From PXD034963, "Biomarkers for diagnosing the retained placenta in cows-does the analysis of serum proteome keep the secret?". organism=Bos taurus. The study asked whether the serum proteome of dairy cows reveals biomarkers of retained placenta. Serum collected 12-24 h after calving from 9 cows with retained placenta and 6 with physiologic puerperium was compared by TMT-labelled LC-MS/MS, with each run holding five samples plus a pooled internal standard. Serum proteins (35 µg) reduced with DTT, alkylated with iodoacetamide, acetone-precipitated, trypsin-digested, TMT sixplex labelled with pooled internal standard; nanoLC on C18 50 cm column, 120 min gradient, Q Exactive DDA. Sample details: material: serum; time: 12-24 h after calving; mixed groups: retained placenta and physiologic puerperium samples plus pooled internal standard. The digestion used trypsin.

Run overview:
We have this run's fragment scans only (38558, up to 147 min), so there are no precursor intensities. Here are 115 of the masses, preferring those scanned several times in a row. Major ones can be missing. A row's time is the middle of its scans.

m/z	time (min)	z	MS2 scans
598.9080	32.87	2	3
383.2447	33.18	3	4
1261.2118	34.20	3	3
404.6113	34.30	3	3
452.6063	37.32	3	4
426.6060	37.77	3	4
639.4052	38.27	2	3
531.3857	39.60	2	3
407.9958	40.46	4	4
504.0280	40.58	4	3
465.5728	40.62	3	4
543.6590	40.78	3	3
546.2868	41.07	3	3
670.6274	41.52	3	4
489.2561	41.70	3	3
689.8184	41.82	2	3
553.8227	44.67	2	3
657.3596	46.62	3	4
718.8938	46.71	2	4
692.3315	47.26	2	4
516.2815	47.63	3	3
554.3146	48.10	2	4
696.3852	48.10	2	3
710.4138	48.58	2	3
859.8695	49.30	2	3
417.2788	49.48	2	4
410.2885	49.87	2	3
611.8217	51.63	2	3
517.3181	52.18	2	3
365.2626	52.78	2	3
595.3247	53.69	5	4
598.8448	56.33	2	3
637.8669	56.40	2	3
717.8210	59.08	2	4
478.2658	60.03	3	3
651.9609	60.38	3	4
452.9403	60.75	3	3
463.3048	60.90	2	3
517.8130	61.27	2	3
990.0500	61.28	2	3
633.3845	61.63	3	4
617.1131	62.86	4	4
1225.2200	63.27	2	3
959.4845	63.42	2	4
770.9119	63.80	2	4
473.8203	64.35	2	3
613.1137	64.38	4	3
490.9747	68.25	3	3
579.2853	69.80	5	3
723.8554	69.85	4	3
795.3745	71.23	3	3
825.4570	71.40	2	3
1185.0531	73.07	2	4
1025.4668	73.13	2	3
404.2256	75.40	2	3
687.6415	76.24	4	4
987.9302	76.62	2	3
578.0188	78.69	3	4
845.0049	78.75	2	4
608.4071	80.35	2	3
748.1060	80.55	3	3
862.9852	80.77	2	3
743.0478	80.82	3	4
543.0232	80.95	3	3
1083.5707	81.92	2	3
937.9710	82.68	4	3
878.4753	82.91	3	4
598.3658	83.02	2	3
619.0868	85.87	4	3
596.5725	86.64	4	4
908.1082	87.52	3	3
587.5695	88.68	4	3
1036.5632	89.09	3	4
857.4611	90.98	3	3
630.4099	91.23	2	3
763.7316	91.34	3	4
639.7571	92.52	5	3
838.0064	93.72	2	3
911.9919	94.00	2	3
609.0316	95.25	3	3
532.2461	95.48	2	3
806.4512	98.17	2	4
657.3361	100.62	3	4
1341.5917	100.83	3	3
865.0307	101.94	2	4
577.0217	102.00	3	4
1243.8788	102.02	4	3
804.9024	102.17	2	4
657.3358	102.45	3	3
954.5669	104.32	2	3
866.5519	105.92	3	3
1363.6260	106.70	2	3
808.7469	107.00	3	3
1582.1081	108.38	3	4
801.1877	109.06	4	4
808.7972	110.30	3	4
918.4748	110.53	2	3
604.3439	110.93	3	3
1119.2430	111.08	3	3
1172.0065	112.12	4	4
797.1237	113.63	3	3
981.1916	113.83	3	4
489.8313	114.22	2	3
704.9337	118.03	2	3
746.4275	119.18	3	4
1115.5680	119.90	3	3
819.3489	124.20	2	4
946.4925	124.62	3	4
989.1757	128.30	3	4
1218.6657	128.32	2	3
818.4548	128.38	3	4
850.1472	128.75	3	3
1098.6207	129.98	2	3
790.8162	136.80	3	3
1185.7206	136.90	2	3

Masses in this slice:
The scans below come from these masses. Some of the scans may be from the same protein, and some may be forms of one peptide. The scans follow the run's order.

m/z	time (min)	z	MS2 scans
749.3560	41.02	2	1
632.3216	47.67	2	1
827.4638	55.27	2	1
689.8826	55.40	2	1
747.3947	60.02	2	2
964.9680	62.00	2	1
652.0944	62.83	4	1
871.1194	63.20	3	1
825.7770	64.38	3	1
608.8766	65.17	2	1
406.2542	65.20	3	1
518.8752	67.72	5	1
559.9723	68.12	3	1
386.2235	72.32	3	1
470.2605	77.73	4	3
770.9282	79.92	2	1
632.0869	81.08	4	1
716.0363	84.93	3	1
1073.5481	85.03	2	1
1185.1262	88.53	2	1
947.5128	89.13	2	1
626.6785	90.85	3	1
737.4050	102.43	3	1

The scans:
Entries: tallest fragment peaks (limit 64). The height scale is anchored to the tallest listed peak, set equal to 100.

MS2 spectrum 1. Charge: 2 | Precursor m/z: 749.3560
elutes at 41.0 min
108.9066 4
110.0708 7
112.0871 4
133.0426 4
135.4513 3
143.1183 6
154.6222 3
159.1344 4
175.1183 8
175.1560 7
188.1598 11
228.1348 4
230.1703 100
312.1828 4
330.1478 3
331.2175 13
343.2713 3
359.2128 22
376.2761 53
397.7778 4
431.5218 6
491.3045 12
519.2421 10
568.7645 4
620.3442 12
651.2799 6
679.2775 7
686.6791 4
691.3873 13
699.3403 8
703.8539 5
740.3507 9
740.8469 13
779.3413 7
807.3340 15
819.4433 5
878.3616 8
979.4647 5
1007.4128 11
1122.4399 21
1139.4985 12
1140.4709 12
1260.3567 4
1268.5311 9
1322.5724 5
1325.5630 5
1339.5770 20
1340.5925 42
Explained peaks: y1 +K[TMT6plex] at 376.2761, y2 +D at 491.3045, y3 +E at 620.3442, y4 +A at 691.3873, y5 +Q at 819.4433, y6 +C[Carbamidomethyl] at 979.4647, y7 +C[Carbamidomethyl] at 1139.4985, b1 +[TMT6plex]-E at 359.2128, b2 +C[Carbamidomethyl] at 519.2421, b3 +C[Carbamidomethyl] at 679.2775, b4 +Q at 807.3340, b5 +A at 878.3616, b6 +E at 1007.4128, b7 +D at 1122.4399, a1 at 331.2175, a3 at 651.2799, a4 at 779.3413, prec-H2O^2+ at 740.3507, prec-NH3^2+ at 740.8469, imm(C(cam)) at 133.0426, tag ion at 230.1703
Likeliest peptide: [TMT6plex]-EC[Carbamidomethyl]C[Carbamidomethyl]QAEDK[TMT6plex] (99%)

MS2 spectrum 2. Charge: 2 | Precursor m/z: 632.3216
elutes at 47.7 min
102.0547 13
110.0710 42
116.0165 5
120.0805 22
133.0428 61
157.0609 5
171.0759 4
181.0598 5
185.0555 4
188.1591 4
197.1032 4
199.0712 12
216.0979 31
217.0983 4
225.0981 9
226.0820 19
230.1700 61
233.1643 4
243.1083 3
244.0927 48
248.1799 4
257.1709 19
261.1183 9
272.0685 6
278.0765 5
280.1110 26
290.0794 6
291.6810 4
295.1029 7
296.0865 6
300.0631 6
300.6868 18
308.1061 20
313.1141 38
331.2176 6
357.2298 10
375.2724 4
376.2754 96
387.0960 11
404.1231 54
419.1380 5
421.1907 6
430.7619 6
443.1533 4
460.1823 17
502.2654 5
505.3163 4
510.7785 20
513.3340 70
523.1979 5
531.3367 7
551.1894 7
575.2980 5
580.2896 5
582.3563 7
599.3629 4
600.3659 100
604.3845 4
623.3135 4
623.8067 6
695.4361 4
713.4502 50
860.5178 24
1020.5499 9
Explained peaks: y1 +K[TMT6plex] at 376.2754, y2 +H at 513.3340, y3 +S at 600.3659, y4 +L at 713.4502, y4^2+ at 357.2298, y5 +F at 860.5178, y5^2+ at 430.7619, y6 +C[Carbamidomethyl] at 1020.5499, y6^2+ at 510.7785, y7^2+ +E at 575.2980, b2 +NE at 244.0927, b3 +C[Carbamidomethyl] at 404.1231, b4 +F at 551.1894, y3-H2O at 582.3563, y4-H2O at 695.4361, y6-NH3^2+ at 502.2654, b2-H2O at 226.0820, b3-NH3 at 387.0960, a2 at 216.0979, a4 at 523.1979, prec-H2O^2+ at 623.3135, prec-NH3^2+ at 623.8067, int(SH-CO) at 197.1032, int(SH) at 225.0981, int(EC[Carbamidomethyl]-H2O) at 272.0685, int(C[Carbamidomethyl]F-CO) at 280.1110, int(EC[Carbamidomethyl]) at 290.0794, int(C[Carbamidomethyl]F) at 308.1061, int(C[Carbamidomethyl]FL) at 421.1907, imm(E) at 102.0547, imm(H) at 110.0710, imm(F) at 120.0805, imm(C(cam)) at 133.0428, tag ion at 230.1700
Likeliest peptide: NEC[Carbamidomethyl]FLSHK[TMT6plex] (99%)

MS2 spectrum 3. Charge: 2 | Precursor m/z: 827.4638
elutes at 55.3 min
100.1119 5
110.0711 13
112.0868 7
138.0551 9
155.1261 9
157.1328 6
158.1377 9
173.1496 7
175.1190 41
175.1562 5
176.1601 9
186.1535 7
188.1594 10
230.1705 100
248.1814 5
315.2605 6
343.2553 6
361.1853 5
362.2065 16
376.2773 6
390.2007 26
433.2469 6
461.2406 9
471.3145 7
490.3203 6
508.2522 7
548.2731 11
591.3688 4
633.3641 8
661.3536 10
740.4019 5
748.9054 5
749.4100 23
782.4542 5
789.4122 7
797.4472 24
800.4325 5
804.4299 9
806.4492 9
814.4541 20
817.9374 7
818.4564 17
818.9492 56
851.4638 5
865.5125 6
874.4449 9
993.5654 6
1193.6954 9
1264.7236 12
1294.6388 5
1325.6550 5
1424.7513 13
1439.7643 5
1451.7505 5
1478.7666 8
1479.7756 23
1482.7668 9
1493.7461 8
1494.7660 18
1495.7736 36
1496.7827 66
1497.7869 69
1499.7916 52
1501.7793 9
Explained peaks: y1 +R at 175.1190, y3 +GE at 361.1853, y4 +F at 508.2522, y5 +K[TMT6plex] at 865.5125, y6 +Q at 993.5654, y8 +SI at 1193.6954, y9 +A at 1264.7236, b1 +[TMT6plex]-C[Carbamidomethyl] at 390.2007, b2 +A at 461.2406, b3 +S at 548.2731, b4 +I at 661.3536, b5 +Q at 789.4122, b9 at 1479.7756, b9^2+ at 740.4019, a1 at 362.2065, a2 at 433.2469, a4 at 633.3641, prec-H2O^2+ at 818.4564, prec-NH3^2+ at 818.9492, imm(R-NH3) at 112.0868, tag ion at 230.1705
Likeliest peptide: [TMT6plex]-C[Carbamidomethyl]ASIQK[TMT6plex]FGER (50%) / [TMT6plex]-C[Carbamidomethyl]ASLQK[TMT6plex]FGER (50%)
Leucine and isoleucine cannot be told apart here.

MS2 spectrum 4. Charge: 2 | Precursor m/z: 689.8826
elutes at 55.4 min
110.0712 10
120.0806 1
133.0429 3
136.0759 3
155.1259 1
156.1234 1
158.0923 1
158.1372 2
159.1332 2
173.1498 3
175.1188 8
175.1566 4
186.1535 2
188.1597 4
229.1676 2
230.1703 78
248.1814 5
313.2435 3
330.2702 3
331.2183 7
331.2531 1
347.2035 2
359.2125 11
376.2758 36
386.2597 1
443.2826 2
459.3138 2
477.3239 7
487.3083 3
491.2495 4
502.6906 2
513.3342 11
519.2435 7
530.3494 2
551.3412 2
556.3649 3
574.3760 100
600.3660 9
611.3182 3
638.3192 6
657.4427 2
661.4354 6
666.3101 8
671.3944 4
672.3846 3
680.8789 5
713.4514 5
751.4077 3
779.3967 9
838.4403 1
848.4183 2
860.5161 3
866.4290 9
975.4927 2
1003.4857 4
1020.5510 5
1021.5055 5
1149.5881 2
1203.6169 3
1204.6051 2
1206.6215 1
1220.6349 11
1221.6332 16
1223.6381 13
Against scan 2, this peptide measures about 115.12 Da heavier. The peaks in common include that scan's y1, y2, y3, y4, y5 and y6. Shifted by that mass: scan 2's b2 to 359.2125 (b1 here), b3 to 519.2435 (b2 here), b4 to 666.3101 (b3 here).
Explained peaks: y1 +K[TMT6plex] at 376.2758, y2 +H at 513.3342, y3 +S at 600.3660, y4 +L at 713.4514, y5 +F at 860.5161, y6 +C[Carbamidomethyl] at 1020.5510, b1 +[TMT6plex]-E at 359.2125, b2 +C[Carbamidomethyl] at 519.2435, b3 +F at 666.3101, b4 +L at 779.3967, b5 +S at 866.4290, b6 +H at 1003.4857, b5-H2O at 848.4183, a1 at 331.2183, a2 at 491.2495, a3 at 638.3192, a6 at 975.4927, prec-H2O^2+ at 680.8789, imm(H) at 110.0712, imm(F) at 120.0806, imm(C(cam)) at 133.0429, tag ion at 230.1703
Likeliest peptide: [TMT6plex]-EC[Carbamidomethyl]FLSHK[TMT6plex] (99%)

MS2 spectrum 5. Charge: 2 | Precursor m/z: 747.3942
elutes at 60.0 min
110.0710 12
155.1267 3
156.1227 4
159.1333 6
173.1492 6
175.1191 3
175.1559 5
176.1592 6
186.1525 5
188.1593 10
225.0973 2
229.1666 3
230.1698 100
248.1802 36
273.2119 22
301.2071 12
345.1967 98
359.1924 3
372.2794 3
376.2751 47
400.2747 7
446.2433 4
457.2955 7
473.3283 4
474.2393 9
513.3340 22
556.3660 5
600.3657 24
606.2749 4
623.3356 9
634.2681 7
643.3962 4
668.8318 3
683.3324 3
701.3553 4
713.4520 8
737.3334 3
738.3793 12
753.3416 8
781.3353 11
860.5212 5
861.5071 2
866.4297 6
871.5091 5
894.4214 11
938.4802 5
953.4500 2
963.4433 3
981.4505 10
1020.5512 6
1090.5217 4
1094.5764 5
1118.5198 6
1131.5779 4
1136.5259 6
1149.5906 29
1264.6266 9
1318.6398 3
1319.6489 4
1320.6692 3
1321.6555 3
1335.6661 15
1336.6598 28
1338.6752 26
Compared with scan 2, this peptide measures about 230.15 Da heavier. Recurring here: that scan's y1, y2, y3, y4, y5 and y6. Moved by the same mass: that scan's b2 to 474.2393, b3 to 634.2681, b4 to 781.3353.
Explained peaks: y1 +K[TMT6plex] at 376.2751, y2 +H at 513.3340, y3 +S at 600.3657, y4 +L at 713.4520, y5 +F at 860.5212, y6 +C[Carbamidomethyl] at 1020.5512, y7 +E at 1149.5906, b1 +[TMT6plex]-N[Deamidated] at 345.1967, b2 +E at 474.2393, b3 +C[Carbamidomethyl] at 634.2681, b4 +F at 781.3353, b5 +L at 894.4214, b6 +S at 981.4505, b7 +H at 1118.5198, y7-H2O at 1131.5779, b6-H2O at 963.4433, a2 at 446.2433, a3 at 606.2749, a4 at 753.3416, a5 at 866.4297, a7 at 1090.5217, int(SH) at 225.0973, imm(H) at 110.0710, tag ion at 230.1698
Likeliest peptide: [TMT6plex]-N[Deamidated]EC[Carbamidomethyl]FLSHK[TMT6plex] (99%)

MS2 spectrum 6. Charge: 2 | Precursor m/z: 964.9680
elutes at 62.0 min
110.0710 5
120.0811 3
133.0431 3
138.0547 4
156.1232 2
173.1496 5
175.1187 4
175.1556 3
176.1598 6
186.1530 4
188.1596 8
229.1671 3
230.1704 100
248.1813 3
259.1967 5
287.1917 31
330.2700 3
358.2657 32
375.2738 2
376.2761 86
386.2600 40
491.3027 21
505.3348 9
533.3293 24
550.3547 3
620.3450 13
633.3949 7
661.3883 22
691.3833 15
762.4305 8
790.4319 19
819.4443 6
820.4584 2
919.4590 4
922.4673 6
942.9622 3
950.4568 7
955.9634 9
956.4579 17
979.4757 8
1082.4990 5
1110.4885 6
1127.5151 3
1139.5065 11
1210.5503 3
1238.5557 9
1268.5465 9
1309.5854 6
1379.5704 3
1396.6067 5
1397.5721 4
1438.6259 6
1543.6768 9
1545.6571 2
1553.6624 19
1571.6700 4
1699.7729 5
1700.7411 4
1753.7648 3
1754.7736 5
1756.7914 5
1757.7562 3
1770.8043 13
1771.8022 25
Against scan 1, this peptide measures about 431.22 Da heavier. Recurring here: that scan's y1, y2, y3, y4, y5, y6 and y7. Moved by the same mass: scan 1's b1 to 790.4319 (b5 here), b2 to 950.4568 (b6 here), b3 to 1110.4885 (b7 here), b4 to 1238.5557 (b8 here), b5 to 1309.5854 (b9 here).
Explained peaks: y1 +K[TMT6plex] at 376.2761, y2 +D at 491.3027, y3 +E at 620.3450, y4 +A at 691.3833, y5 +Q at 819.4443, y6 +C[Carbamidomethyl] at 979.4757, y7 +C[Carbamidomethyl] at 1139.5065, y8 +E at 1268.5465, y9 +Q at 1396.6067, y10 +F at 1543.6768, b1 +[TMT6plex]-G at 287.1917, b2 +V at 386.2600, b3 +F at 533.3293, b4 +Q at 661.3883, b5 +E at 790.4319, b6 +C[Carbamidomethyl] at 950.4568, b7 +C[Carbamidomethyl] at 1110.4885, b8 +Q at 1238.5557, b9 +A at 1309.5854, b10 +E at 1438.6259, b11 +D at 1553.6624, y9-NH3 at 1379.5704, a1 at 259.1967, a2 at 358.2657, a3 at 505.3348, a4 at 633.3949, a5 at 762.4305, a6 at 922.4673, a7 at 1082.4990, a8 at 1210.5503, prec-H2O^2+ at 955.9634, prec-NH3^2+ at 956.4579, imm(F) at 120.0811, imm(C(cam)) at 133.0431, tag ion at 230.1704
Likeliest peptide: [TMT6plex]-GVFQEC[Carbamidomethyl]C[Carbamidomethyl]QAEDK[TMT6plex] (99%)

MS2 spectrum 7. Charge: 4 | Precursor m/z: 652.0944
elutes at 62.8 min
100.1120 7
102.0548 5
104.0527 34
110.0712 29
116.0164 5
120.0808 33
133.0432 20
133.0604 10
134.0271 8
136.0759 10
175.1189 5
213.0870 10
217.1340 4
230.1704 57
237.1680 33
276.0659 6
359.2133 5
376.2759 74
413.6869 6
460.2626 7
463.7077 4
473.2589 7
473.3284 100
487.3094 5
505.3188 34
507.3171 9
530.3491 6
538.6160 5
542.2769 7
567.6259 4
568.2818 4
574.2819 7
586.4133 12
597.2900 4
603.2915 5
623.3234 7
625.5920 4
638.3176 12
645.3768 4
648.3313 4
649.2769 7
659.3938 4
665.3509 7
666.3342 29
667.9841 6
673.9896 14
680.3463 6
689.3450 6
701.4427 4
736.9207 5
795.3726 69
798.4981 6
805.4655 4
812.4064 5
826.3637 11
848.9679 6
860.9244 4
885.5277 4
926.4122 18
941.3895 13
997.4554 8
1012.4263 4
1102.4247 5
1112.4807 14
Explained peaks: -
Likeliest peptide: not identified

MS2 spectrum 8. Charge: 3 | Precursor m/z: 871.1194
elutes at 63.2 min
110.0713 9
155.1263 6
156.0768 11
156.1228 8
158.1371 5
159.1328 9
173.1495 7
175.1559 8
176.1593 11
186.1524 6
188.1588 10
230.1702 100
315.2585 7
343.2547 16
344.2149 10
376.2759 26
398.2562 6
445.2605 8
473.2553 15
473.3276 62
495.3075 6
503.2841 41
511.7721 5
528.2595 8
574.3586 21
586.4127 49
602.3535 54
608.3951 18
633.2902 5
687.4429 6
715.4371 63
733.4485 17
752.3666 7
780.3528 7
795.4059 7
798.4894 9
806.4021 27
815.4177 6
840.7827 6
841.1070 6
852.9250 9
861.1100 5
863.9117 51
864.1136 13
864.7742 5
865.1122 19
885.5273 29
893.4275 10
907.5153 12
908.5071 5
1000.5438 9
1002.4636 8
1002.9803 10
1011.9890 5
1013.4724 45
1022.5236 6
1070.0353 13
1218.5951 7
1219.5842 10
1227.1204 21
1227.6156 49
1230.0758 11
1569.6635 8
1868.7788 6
Explained peaks: y1 +K[TMT6plex] at 376.2759, y2 +P at 473.3276, y3 +L at 586.4127, y6 +SPD[Cation:Na] at 907.5153, y7 +D at 1022.5236, y7^2+ at 511.7721, y14^2+ at 1070.0353, b1 +[TMT6plex]-N at 344.2149, b2 +E at 473.2553, b3 +C[Carbamidomethyl] at 633.2902, b4 +F at 780.3528, b5 +L at 893.4275, b9^2+ at 795.4059, b10^2+ +D at 852.9250, b13^2+ +SPD[Cation:Na] at 1013.4724, a2 at 445.2605, prec-H2O^3+ at 865.1122, imm(H) at 110.0713, tag ion at 230.1702
Likeliest peptide: [TMT6plex]-NEC[Carbamidomethyl]FLSHK[TMT6plex]DDSPDLPK[TMT6plex] and a sodium ion in place of a proton (+21.982 Da), position not fixed by the fragments (90%)

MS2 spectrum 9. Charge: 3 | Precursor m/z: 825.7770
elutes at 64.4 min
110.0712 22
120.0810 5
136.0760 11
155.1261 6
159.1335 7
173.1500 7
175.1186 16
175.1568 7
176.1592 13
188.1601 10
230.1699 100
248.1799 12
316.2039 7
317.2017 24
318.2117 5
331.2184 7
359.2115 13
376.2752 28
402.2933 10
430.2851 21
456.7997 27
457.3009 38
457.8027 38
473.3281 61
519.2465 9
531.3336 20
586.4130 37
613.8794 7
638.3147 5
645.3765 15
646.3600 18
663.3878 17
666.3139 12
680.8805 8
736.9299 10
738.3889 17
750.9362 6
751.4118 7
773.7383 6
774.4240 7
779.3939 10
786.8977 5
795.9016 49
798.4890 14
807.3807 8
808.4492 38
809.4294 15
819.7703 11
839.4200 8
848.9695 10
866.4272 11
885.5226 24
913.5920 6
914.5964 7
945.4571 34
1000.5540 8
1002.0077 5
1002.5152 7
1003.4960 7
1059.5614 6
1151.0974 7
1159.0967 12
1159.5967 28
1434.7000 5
Compared with scan 4, the neutral mass is about 1096.56 Da heavier. The peaks in common include scan 4's b1, b2, b3, b4, b5, b6 and y1.
Explained peaks: y1 +K[TMT6plex] at 376.2752, y2 +P at 473.3281, y3 +L at 586.4130, y5 +PD at 798.4890, y6 +S at 885.5226, y7 +D at 1000.5540, y9^2+ +K[TMT6plex]D at 736.9299, y11^2+ +SH at 848.9695, b1 +[TMT6plex]-E at 359.2115, b2 +C[Carbamidomethyl] at 519.2465, b3 +F at 666.3139, b4 +L at 779.3939, b5 +S at 866.4272, b6 +H at 1003.4960, b7^2+ +K[TMT6plex] at 680.8805, b8^2+ +D at 738.3889, b9^2+ +D at 795.9016, b10^2+ +S at 839.4200, b12^2+ +PD at 945.4571, b13^2+ +L at 1002.0077, b9-H2O^2+ at 786.8977, a1 at 331.2184, a3 at 638.3147, prec-H2O^3+ at 819.7703, imm(H) at 110.0712, imm(F) at 120.0810, tag ion at 230.1699, b13^2+ isotope at 1002.5152
Likeliest peptide: [TMT6plex]-EC[Carbamidomethyl]FLSHK[TMT6plex]DDSPDLPK[TMT6plex] (99%)

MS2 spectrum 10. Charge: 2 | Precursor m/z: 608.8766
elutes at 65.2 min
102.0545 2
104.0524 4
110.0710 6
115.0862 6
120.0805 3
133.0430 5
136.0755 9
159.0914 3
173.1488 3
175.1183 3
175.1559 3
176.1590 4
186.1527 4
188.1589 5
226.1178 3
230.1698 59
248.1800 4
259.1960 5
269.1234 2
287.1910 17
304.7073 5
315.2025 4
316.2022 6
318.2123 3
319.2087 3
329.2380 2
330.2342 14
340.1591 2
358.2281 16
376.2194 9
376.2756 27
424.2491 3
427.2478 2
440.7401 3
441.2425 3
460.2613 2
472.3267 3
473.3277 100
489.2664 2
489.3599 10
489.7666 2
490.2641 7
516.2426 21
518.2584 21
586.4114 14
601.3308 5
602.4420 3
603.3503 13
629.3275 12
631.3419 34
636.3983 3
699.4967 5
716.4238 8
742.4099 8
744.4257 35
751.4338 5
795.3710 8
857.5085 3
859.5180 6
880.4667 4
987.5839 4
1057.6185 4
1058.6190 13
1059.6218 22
Explained peaks: y1 +K[TMT6plex] at 376.2756, y2 +P at 473.3277, y3 +L at 586.4114, y4 +L at 699.4967, y5 +C[Carbamidomethyl] at 859.5180, b1 +[TMT6plex]-G at 287.1910, b2 +A at 358.2281, b3 +C[Carbamidomethyl] at 518.2584, b4 +L at 631.3419, b5 +L at 744.4257, a1 at 259.1960, a2 at 330.2342, a3 at 490.2641, a4 at 603.3503, imm(C(cam)) at 133.0430, tag ion at 230.1698
Likeliest peptide: [TMT6plex]-GAC[Carbamidomethyl]LLPK[TMT6plex] (99%)

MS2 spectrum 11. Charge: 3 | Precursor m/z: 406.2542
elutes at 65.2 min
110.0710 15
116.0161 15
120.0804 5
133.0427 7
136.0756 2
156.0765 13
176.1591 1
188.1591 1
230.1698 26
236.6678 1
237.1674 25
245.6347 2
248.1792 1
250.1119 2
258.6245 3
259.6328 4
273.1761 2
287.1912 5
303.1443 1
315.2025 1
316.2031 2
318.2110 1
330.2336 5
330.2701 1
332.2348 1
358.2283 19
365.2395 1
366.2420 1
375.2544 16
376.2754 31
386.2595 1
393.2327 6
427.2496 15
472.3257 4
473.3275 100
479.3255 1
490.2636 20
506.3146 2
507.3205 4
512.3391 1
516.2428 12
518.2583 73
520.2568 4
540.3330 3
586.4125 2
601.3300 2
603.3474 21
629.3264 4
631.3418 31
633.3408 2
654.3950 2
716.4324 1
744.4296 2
Same neutral mass as scan 10, at another charge and at about the same time. Shared peaks include scan 10's b1, b2, b3, b4, b5, y1, y2 and y3.
Explained peaks: y1 +K[TMT6plex] at 376.2754, y2 +P at 473.3275, y2^2+ at 237.1674, y3 +L at 586.4125, b1 +[TMT6plex]-G at 287.1912, b2 +A at 358.2283, b3 +C[Carbamidomethyl] at 518.2583, b4 +L at 631.3418, b5 +L at 744.4296, a2 at 330.2336, a3 at 490.2636, a4 at 603.3474, a5 at 716.4324, imm(C(cam)) at 133.0427, tag ion at 230.1698
Likeliest peptide: [TMT6plex]-GAC[Carbamidomethyl]LLPK[TMT6plex] (99%)

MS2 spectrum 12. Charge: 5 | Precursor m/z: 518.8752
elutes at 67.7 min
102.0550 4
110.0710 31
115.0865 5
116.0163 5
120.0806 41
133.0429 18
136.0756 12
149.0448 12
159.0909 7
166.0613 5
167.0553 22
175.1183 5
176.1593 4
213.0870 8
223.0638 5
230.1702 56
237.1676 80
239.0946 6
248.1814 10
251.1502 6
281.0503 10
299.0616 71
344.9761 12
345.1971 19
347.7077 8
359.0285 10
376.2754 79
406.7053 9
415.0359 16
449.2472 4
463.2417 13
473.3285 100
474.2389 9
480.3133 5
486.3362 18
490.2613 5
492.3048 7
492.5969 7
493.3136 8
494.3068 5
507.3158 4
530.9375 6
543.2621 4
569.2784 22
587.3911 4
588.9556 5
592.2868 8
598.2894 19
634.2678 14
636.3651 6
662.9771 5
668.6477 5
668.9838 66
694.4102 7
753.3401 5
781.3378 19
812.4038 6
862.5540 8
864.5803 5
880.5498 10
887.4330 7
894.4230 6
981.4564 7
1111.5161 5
Compared with scan 5, this peptide measures about 1096.57 Da heavier. Recurring here: that scan's b1, b2, b3, b4, b5, b6 and y1.
Explained peaks: y1 +K[TMT6plex] at 376.2754, y2 +P at 473.3285, y2^2+ at 237.1676, b1 +[TMT6plex]-N[Deamidated] at 345.1971, b2 +E at 474.2389, b3 +C[Carbamidomethyl] at 634.2678, b4 +F at 781.3378, b5 +L at 894.4230, b6 +S at 981.4564, b8^3+ +HK[TMT6plex] at 492.5969, b9^3+ +D at 530.9375, b10^3+ +D at 569.2784, b11^3+ +S at 598.2894, b13^3+ +PD at 668.9838, a4 at 753.3401, int(PD) at 213.0870, imm(E) at 102.0550, imm(H) at 110.0710, imm(F) at 120.0806, imm(C(cam)) at 133.0429, tag ion at 230.1702
Likeliest peptide: [TMT6plex]-N[Deamidated]EC[Carbamidomethyl]FLSHK[TMT6plex]DDSPDLPK[TMT6plex] (99%)

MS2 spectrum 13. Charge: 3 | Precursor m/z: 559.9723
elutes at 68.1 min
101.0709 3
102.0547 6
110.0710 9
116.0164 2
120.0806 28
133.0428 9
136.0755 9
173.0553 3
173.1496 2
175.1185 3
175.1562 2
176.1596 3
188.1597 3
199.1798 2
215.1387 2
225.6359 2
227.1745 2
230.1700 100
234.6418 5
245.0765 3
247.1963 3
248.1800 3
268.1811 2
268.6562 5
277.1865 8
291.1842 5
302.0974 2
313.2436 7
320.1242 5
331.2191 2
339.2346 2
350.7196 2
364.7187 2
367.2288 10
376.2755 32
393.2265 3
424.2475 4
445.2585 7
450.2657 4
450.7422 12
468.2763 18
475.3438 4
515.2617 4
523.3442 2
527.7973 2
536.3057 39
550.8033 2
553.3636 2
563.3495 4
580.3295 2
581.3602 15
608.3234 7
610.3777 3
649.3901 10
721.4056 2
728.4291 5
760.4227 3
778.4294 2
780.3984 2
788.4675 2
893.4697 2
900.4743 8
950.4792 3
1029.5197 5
Explained peaks: y1 +K[TMT6plex] at 376.2755, y2 +C[Carbamidomethyl] at 536.3057, y2^2+ at 268.6562, y3 +L at 649.3901, y4 +E at 778.4294, y6 +GD at 950.4792, b1 +[TMT6plex]-H at 367.2288, b2 +T at 468.2763, b2^2+ at 234.6418, b3 +L at 581.3602, b3^2+ at 291.1842, b4 +F at 728.4291, b4^2+ at 364.7187, b5^2+ +G at 393.2265, b6 +D at 900.4743, b6^2+ at 450.7422, b7 +E at 1029.5197, b7^2+ at 515.2617, y4-H2O at 760.4227, b2-H2O at 450.2657, b2-H2O^2+ at 225.6359, b3-H2O at 563.3495, a1 at 339.2346, a3 at 553.3636, int(GD) at 173.0553, int(TL) at 215.1387, int(DE) at 245.0765, int(GDE) at 302.0974, int(FGD) at 320.1242, imm(E) at 102.0547, imm(H) at 110.0710, imm(F) at 120.0806, imm(C(cam)) at 133.0428, tag ion at 230.1700
Likeliest peptide: [TMT6plex]-HTLFGDELC[Carbamidomethyl]K[TMT6plex] (99%)

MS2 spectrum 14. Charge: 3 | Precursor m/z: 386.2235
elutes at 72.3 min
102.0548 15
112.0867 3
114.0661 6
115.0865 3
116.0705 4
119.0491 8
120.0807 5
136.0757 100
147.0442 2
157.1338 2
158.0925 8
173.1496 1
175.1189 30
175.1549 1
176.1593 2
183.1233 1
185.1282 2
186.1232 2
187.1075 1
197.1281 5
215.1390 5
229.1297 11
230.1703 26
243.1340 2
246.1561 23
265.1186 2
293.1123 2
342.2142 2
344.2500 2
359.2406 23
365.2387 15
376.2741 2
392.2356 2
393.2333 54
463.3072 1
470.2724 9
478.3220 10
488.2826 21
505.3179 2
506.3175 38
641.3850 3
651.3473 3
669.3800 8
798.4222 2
Explained peaks: y1 +R at 175.1189, y2 +A at 246.1561, y3 +I at 359.2406, y4 +E at 488.2826, y5 +Y at 651.3473, b1 +[TMT6plex]-Y at 393.2333, b2 +L at 506.3175, b3 +Y at 669.3800, b4 +E at 798.4222, y1-NH3 at 158.0925, y2-NH3 at 229.1297, y3-NH3 at 342.2142, y4-H2O at 470.2724, a1 at 365.2387, a2 at 478.3220, a3 at 641.3850, int(IA-CO) at 157.1338, int(IA) at 185.1282, int(EI-CO) at 215.1390, int(EI) at 243.1340, int(YE-CO) at 265.1186, int(YE) at 293.1123, imm(E) at 102.0548, imm(R-NH3) at 112.0867, imm(Y) at 136.0757, tag ion at 230.1703
Likeliest peptide: [TMT6plex]-YLYEIAR (99%)

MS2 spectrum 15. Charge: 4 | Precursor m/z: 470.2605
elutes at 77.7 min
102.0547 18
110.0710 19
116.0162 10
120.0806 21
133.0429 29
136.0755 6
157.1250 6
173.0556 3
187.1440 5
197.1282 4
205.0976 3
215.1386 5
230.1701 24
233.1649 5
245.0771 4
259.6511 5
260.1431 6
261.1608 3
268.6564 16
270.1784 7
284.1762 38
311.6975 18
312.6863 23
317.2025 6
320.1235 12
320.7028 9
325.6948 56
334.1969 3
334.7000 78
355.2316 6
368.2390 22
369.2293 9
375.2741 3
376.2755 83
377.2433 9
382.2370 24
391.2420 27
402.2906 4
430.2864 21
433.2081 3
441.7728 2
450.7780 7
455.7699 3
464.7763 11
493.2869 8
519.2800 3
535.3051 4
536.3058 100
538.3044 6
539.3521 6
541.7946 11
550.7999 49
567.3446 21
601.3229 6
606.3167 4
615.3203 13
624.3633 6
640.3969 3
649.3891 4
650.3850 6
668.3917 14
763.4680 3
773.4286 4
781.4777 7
Against scan 13, this peptide measures about 200.12 Da heavier. Shared peaks include that scan's y1, y2, y2^2+ and y3. Shifted by that mass, divided by the ion's charge: that scan's b1 to 567.3446 (b3 here), b2 to 668.3917 (b4 here), b2^2+ to 334.7000 (b4^2+ here), b3 to 781.4777 (b5 here), b3^2+ to 391.2420 (b5^2+ here).
Explained peaks: y1 +K[TMT6plex] at 376.2755, y2 +C[Carbamidomethyl] at 536.3058, y2^2+ at 268.6564, y3 +L at 649.3891, b1 +[TMT6plex]-S at 317.2025, b2 +L at 430.2864, b3 +H at 567.3446, b3^2+ at 284.1762, b4 +T at 668.3917, b4^2+ at 334.7000, b5 +L at 781.4777, b5^2+ at 391.2420, b6^2+ +F at 464.7763, b7^2+ +G at 493.2869, b8^2+ +D at 550.7999, b9^2+ +E at 615.3203, y2-NH3 at 519.2800, y2-NH3^2+ at 260.1431, b4-H2O at 650.3850, b4-H2O^2+ at 325.6948, b5-H2O at 763.4680, b5-H2O^2+ at 382.2370, b6-H2O^2+ at 455.7699, b8-H2O^2+ at 541.7946, b9-H2O^2+ at 606.3167, a2 at 402.2906, a3 at 539.3521, a4 at 640.3969, int(GD) at 173.0556, int(TL-CO) at 187.1440, int(TL-H2O) at 197.1282, int(FG) at 205.0976, int(TL) at 215.1386, int(LF-CO) at 233.1649, int(DE) at 245.0771, int(LF) at 261.1608, int(FGD) at 320.1235, int(LFGD) at 433.2081, imm(E) at 102.0547, imm(H) at 110.0710, imm(F) at 120.0806, imm(C(cam)) at 133.0429, tag ion at 230.1701
Likeliest peptide: [TMT6plex]-SLHTLFGDELC[Carbamidomethyl]K[TMT6plex] (99%)

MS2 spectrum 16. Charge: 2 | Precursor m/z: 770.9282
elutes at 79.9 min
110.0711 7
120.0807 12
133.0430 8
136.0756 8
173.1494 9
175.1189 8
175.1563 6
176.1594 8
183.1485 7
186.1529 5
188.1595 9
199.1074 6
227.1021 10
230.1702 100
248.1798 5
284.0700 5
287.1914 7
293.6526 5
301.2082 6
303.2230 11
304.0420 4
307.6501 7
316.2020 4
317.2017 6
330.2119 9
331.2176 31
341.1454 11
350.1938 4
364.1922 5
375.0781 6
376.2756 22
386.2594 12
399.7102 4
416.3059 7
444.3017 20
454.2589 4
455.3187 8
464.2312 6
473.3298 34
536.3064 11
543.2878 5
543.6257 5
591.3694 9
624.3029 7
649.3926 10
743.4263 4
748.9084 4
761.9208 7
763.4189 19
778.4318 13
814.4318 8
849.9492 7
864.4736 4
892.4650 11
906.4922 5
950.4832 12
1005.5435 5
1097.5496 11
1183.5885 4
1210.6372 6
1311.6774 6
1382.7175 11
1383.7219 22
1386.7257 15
Relative to scan 13, the neutral mass is about 137.05 Da lighter. Recurring here: scan 13's y1, y2, y3, y4 and y6. Moved by the same mass: that scan's b2 to 331.2176 (b1 here), b3 to 444.3017 (b2 here), b4 to 591.3694 (b3 here), b6 to 763.4189 (b5 here), b7 to 892.4650 (b6 here).
Explained peaks: y1 +K[TMT6plex] at 376.2756, y2 +C[Carbamidomethyl] at 536.3064, y3 +L at 649.3926, y4 +E at 778.4318, y6 +GD at 950.4832, y7 +F at 1097.5496, y8 +L at 1210.6372, b1 +[TMT6plex]-T at 331.2176, b2 +L at 444.3017, b3 +F at 591.3694, b5 +GD at 763.4189, b6 +E at 892.4650, b7 +L at 1005.5435, a1 at 303.2230, a2 at 416.3059, prec-H2O^2+ at 761.9208, imm(F) at 120.0807, imm(C(cam)) at 133.0430, tag ion at 230.1702
Likeliest peptide: [TMT6plex]-TLFGDELC[Carbamidomethyl]K[TMT6plex] (99%)

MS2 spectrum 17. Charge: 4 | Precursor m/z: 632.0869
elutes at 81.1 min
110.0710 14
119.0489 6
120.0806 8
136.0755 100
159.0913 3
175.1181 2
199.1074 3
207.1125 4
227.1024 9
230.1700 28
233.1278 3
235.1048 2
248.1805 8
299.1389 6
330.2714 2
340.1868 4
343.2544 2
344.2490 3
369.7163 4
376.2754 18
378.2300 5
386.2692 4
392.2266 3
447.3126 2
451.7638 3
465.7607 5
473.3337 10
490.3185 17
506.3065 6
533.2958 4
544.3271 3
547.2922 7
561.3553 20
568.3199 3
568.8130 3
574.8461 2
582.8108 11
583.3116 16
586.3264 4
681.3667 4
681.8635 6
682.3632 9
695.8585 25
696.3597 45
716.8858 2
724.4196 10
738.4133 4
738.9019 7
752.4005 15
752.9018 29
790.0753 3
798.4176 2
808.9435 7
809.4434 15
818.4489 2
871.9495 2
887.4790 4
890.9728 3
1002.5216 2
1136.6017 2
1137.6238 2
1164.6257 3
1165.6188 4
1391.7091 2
Explained peaks: -
Likeliest peptide: unassigned

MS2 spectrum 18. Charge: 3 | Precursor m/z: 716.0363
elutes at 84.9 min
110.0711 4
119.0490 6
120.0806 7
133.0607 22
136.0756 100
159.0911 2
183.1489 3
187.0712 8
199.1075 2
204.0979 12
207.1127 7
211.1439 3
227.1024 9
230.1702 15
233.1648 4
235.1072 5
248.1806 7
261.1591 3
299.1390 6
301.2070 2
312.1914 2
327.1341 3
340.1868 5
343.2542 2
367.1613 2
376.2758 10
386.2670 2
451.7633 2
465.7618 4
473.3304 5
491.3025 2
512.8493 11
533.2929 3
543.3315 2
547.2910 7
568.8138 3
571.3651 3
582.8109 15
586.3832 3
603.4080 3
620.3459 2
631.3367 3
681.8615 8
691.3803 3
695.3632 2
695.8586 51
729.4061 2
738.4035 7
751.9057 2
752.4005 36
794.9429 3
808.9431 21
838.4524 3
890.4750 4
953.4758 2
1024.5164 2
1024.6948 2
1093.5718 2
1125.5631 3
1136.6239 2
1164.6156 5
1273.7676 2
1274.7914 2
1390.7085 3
Explained peaks: y1 +N at 133.0607, y2 +A at 204.0979, y3 +Y at 367.1613, b1 +[TMT6plex]-R at 386.2670, b5^2+ at 465.7618, b6 +Y at 1093.5718, b6^2+ at 547.2910, b7 +A at 1164.6156, b7^2+ at 582.8109, b8^2+ +P at 631.3367, b9 +E at 1390.7085, b9^2+ at 695.8586, b10^2+ +L at 752.4005, b11^2+ +L at 808.9431, b12^2+ +Y at 890.4750, y2-NH3 at 187.0712, a7 at 1136.6239, int(PE-CO) at 199.1075, int(YA-CO) at 207.1127, int(PE) at 227.1024, int(YA) at 235.1072, int(YY-CO) at 299.1390, int(YY) at 327.1341, int(PEL) at 340.1868, imm(H) at 110.0711, imm(F) at 120.0806, imm(Y) at 136.0756, tag ion at 230.1702
Likeliest peptide: [TMT6plex]-RHPYFYAPELLYYAN (99%)

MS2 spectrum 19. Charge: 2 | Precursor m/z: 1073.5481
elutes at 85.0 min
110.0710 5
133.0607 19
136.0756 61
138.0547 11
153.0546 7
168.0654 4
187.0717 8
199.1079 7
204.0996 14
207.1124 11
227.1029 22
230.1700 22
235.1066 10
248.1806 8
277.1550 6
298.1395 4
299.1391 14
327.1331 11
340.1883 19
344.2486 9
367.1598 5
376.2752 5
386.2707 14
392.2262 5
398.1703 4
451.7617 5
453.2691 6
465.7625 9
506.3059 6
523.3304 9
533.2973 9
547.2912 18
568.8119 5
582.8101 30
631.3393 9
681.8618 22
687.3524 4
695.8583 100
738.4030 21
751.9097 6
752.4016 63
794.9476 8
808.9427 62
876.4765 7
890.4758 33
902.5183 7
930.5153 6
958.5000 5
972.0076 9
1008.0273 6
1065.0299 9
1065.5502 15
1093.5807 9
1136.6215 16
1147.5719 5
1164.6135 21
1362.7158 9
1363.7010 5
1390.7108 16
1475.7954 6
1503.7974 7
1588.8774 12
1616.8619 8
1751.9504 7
The same neutral mass as scan 18, in a different charge state and at about the same time. The peaks in common include that scan's b9, b9^2+, b10^2+, b11^2+, b12^2+, y1, y2 and y3.
Explained peaks: y1 +N at 133.0607, y2 +A at 204.0996, y3 +Y at 367.1598, b1 +[TMT6plex]-R at 386.2707, b2 +H at 523.3304, b5 +PYF at 930.5153, b6 +Y at 1093.5807, b7 +A at 1164.6135, b7^2+ at 582.8101, b8^2+ +P at 631.3393, b9 +E at 1390.7108, b9^2+ at 695.8583, b10 +L at 1503.7974, b10^2+ at 752.4016, b11^2+ +L at 808.9427, b12^2+ +Y at 890.4758, b13^2+ +Y at 972.0076, y2-NH3 at 187.0717, b2-NH3 at 506.3059, b9-NH3^2+ at 687.3524, a5 at 902.5183, a7 at 1136.6215, a9 at 1362.7158, a10 at 1475.7954, prec-NH3^2+ at 1065.0299, int(PE-CO) at 199.1079, int(YA-CO) at 207.1124, int(PE) at 227.1029, int(YA) at 235.1066, int(LY) at 277.1550, int(APE) at 298.1395, int(YY-CO) at 299.1391, int(YY) at 327.1331, int(PEL) at 340.1883, int(YYA) at 398.1703, int(PELL) at 453.2691, imm(H) at 110.0710, imm(Y) at 136.0756, tag ion at 230.1700
Likeliest peptide: [TMT6plex]-RHPYFYAPELLYYAN (99%)

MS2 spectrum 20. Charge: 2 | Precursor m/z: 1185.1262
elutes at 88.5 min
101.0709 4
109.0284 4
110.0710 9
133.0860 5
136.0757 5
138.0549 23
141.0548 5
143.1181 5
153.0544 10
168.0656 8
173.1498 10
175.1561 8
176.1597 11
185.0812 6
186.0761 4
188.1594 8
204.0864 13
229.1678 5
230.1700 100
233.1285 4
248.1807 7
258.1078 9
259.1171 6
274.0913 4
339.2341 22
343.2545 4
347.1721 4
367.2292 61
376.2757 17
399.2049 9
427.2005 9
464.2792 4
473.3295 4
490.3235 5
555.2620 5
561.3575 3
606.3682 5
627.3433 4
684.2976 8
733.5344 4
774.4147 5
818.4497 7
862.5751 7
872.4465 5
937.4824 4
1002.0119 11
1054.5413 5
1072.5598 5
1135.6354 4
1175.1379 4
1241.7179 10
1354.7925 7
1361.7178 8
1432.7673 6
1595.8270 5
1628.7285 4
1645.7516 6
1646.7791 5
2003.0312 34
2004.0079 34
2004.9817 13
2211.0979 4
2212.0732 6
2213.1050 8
Explained peaks: y1 +K[TMT6plex] at 376.2757, y2 +N at 490.3235, y3 +A at 561.3575, y9 at 1361.7178, y10 +A at 1432.7673, y11 +Y at 1595.8270, y14 +PYF at 2003.0312, y14^2+ at 1002.0119, b1 +[TMT6plex]-H at 367.2292, b2 +P at 464.2792, b3 +Y at 627.3433, b4 +F at 774.4147, b5 +Y at 937.4824, a1 at 339.2341, imm(H) at 110.0710, imm(Y) at 136.0757, tag ion at 230.1700
Likeliest peptide: [TMT6plex]-HPYFYAPELLYYANK[TMT6plex] and a sodium ion in place of a proton (+21.982 Da), position not fixed by the fragments (90%)

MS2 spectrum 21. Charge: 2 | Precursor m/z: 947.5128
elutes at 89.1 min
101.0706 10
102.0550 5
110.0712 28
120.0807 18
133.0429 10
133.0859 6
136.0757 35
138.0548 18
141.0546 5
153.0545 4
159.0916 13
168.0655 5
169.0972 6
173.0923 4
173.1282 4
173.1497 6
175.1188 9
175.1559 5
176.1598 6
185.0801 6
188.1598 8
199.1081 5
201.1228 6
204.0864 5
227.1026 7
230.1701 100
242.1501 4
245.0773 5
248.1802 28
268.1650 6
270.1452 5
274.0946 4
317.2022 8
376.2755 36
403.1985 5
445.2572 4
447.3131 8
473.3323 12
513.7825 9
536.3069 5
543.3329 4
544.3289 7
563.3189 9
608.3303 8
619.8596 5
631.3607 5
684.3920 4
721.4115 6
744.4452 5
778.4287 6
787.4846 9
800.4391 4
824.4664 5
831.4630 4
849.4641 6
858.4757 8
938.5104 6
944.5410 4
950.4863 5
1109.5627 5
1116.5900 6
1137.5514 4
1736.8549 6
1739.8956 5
Compared with scan 15, this peptide measures about 16.00 Da heavier. Shared peaks include scan 15's b1, y1 and y2. Moved by the same mass: that scan's b4 to 684.3920.
Explained peaks: y1 +K[TMT6plex] at 376.2755, y2 +C[Carbamidomethyl] at 536.3069, y4 +EL at 778.4287, y6 +GD at 950.4863, b1 +[TMT6plex]-S at 317.2022, b4 +LH[Oxidation]T at 684.3920, b6 +LF at 944.5410, b8 +GD at 1116.5900, prec-H2O^2+ at 938.5104, imm(E) at 102.0550, imm(H) at 110.0712, imm(F) at 120.0807, imm(C(cam)) at 133.0429, tag ion at 230.1701
Likeliest peptide: [TMT6plex]-SLH[Oxidation]TLFGDELC[Carbamidomethyl]K[TMT6plex] (65%)

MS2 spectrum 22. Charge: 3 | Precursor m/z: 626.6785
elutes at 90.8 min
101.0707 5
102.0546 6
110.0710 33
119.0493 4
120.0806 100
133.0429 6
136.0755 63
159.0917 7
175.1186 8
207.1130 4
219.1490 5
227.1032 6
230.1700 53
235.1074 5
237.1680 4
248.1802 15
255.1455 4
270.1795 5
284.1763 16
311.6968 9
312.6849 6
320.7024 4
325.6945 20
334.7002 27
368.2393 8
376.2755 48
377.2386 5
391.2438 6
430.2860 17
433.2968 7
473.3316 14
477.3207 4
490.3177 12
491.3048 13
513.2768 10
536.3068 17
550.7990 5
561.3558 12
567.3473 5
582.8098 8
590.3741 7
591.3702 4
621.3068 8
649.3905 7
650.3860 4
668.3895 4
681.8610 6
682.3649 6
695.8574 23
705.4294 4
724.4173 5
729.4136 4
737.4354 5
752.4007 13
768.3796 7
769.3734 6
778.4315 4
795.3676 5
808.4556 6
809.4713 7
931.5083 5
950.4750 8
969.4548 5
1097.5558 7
Same neutral mass as scan 15, at another charge, but 13 min later. The peaks in common include scan 15's b3^2+, b4, b4^2+, b5^2+, b8^2+, y1, y2 and y3.
Explained peaks: y1 +K[TMT6plex] at 376.2755, y2 +C[Carbamidomethyl] at 536.3068, y3 +L at 649.3905, y4 +E at 778.4315, y6 +GD at 950.4750, y7 +F at 1097.5558, b2 +[TMT6plex]-SL at 430.2860, b3 +H at 567.3473, b3^2+ at 284.1763, b4 +T at 668.3895, b4^2+ at 334.7002, b5^2+ +L at 391.2438, b8^2+ +FGD at 550.7990, b4-H2O at 650.3860, b4-H2O^2+ at 325.6945, imm(E) at 102.0546, imm(H) at 110.0710, imm(F) at 120.0806, imm(C(cam)) at 133.0429, tag ion at 230.1700
Likeliest peptide: [TMT6plex]-SLHTLFGDELC[Carbamidomethyl]K[TMT6plex] (99%)

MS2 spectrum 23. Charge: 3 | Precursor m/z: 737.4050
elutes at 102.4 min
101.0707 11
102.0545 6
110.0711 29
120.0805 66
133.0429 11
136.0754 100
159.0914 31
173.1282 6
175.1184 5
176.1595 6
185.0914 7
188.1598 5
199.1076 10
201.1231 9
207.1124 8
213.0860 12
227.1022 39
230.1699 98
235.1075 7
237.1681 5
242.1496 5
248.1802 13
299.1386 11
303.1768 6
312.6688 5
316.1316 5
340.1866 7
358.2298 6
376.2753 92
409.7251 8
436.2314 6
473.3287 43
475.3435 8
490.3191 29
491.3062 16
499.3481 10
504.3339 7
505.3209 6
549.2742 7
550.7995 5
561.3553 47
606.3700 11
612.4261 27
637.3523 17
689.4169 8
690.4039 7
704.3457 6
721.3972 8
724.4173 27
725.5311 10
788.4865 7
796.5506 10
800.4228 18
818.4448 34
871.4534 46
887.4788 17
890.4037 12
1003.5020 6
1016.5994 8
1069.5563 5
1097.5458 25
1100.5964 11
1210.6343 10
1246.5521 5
Compared with scan 20, the neutral mass is about 159.04 Da lighter. Shared peaks include scan 20's y1, y2 and y3.
Explained peaks: y1 +K[TMT6plex] at 376.2753, y2 +N at 490.3191, y3 +A at 561.3553, y4 +Y at 724.4173, y5 +Y at 887.4788, b3 +[TMT6plex]-PYF at 637.3523, b4 +Y at 800.4228, b5 +A at 871.4534, b7 +PE at 1097.5458, b8 +L at 1210.6343, a7 at 1069.5563, int(PE-CO) at 199.1076, int(YA-CO) at 207.1124, int(PE) at 227.1022, int(YA) at 235.1075, int(PEL) at 340.1866, imm(E) at 102.0545, imm(F) at 120.0805, imm(Y) at 136.0754, tag ion at 230.1699
Likeliest peptide: [TMT6plex]-PYFYAPELLYYANK[TMT6plex] (99%)

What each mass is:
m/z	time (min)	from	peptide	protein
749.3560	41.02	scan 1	[TMT6plex]-EC[Carbamidomethyl]C[Carbamidomethyl]QAEDK[TMT6plex]	ALB
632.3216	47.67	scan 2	NEC[Carbamidomethyl]FLSHK[TMT6plex]	ALB
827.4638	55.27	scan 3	[TMT6plex]-C[Carbamidomethyl]ASIQK[TMT6plex]FGER (I or L uncertain)	ALB
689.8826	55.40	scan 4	[TMT6plex]-EC[Carbamidomethyl]FLSHK[TMT6plex]	ALB
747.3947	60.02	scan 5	[TMT6plex]-N[Deamidated]EC[Carbamidomethyl]FLSHK[TMT6plex]	ALB
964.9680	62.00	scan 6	[TMT6plex]-GVFQEC[Carbamidomethyl]C[Carbamidomethyl]QAEDK[TMT6plex]	ALB
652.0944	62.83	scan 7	not assigned	-
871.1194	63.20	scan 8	[TMT6plex]-NEC[Carbamidomethyl]FLSHK[TMT6plex]DDSPDLPK[TMT6plex] with a sodium ion in place of a proton (+21.982 Da); the site is not settled	ALB
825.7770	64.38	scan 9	[TMT6plex]-EC[Carbamidomethyl]FLSHK[TMT6plex]DDSPDLPK[TMT6plex]	ALB
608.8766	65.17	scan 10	[TMT6plex]-GAC[Carbamidomethyl]LLPK[TMT6plex]	ALB
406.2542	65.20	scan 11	[TMT6plex]-GAC[Carbamidomethyl]LLPK[TMT6plex]	ALB
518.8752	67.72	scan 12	[TMT6plex]-N[Deamidated]EC[Carbamidomethyl]FLSHK[TMT6plex]DDSPDLPK[TMT6plex]	ALB
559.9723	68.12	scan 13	[TMT6plex]-HTLFGDELC[Carbamidomethyl]K[TMT6plex]	ALB
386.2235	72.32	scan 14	[TMT6plex]-YLYEIAR	ALB (or a close relative)
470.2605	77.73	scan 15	[TMT6plex]-SLHTLFGDELC[Carbamidomethyl]K[TMT6plex]	ALB
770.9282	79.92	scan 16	[TMT6plex]-TLFGDELC[Carbamidomethyl]K[TMT6plex]	ALB
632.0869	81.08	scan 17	not assigned	-
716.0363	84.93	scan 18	[TMT6plex]-RHPYFYAPELLYYAN	ALB
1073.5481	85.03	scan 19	[TMT6plex]-RHPYFYAPELLYYAN	ALB
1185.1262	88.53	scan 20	[TMT6plex]-HPYFYAPELLYYANK[TMT6plex] plus a sodium ion in place of a proton (+21.982 Da), site not determined	ALB
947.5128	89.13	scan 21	[TMT6plex]-SLH[Oxidation]TLFGDELC[Carbamidomethyl]K[TMT6plex] (uncertain)	ALB, if the peptide is right
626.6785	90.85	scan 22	[TMT6plex]-SLHTLFGDELC[Carbamidomethyl]K[TMT6plex]	ALB
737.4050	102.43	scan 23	[TMT6plex]-PYFYAPELLYYANK[TMT6plex]	ALB

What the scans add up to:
- Scans 1, 2, 3, 4, 5, 6, 8, 9, 10, 11, 12, 13, 14, 15, 16, 18, 19, 20, 22 and 23: 15 peptides of Albumin (ALB, P02769). These scans cover residues 89-100, 123-138, 161-183, 186-204 and 223-232 of its 607 residues. 1 of the peptides could also come from a close relative. Scan 21 may belong here too.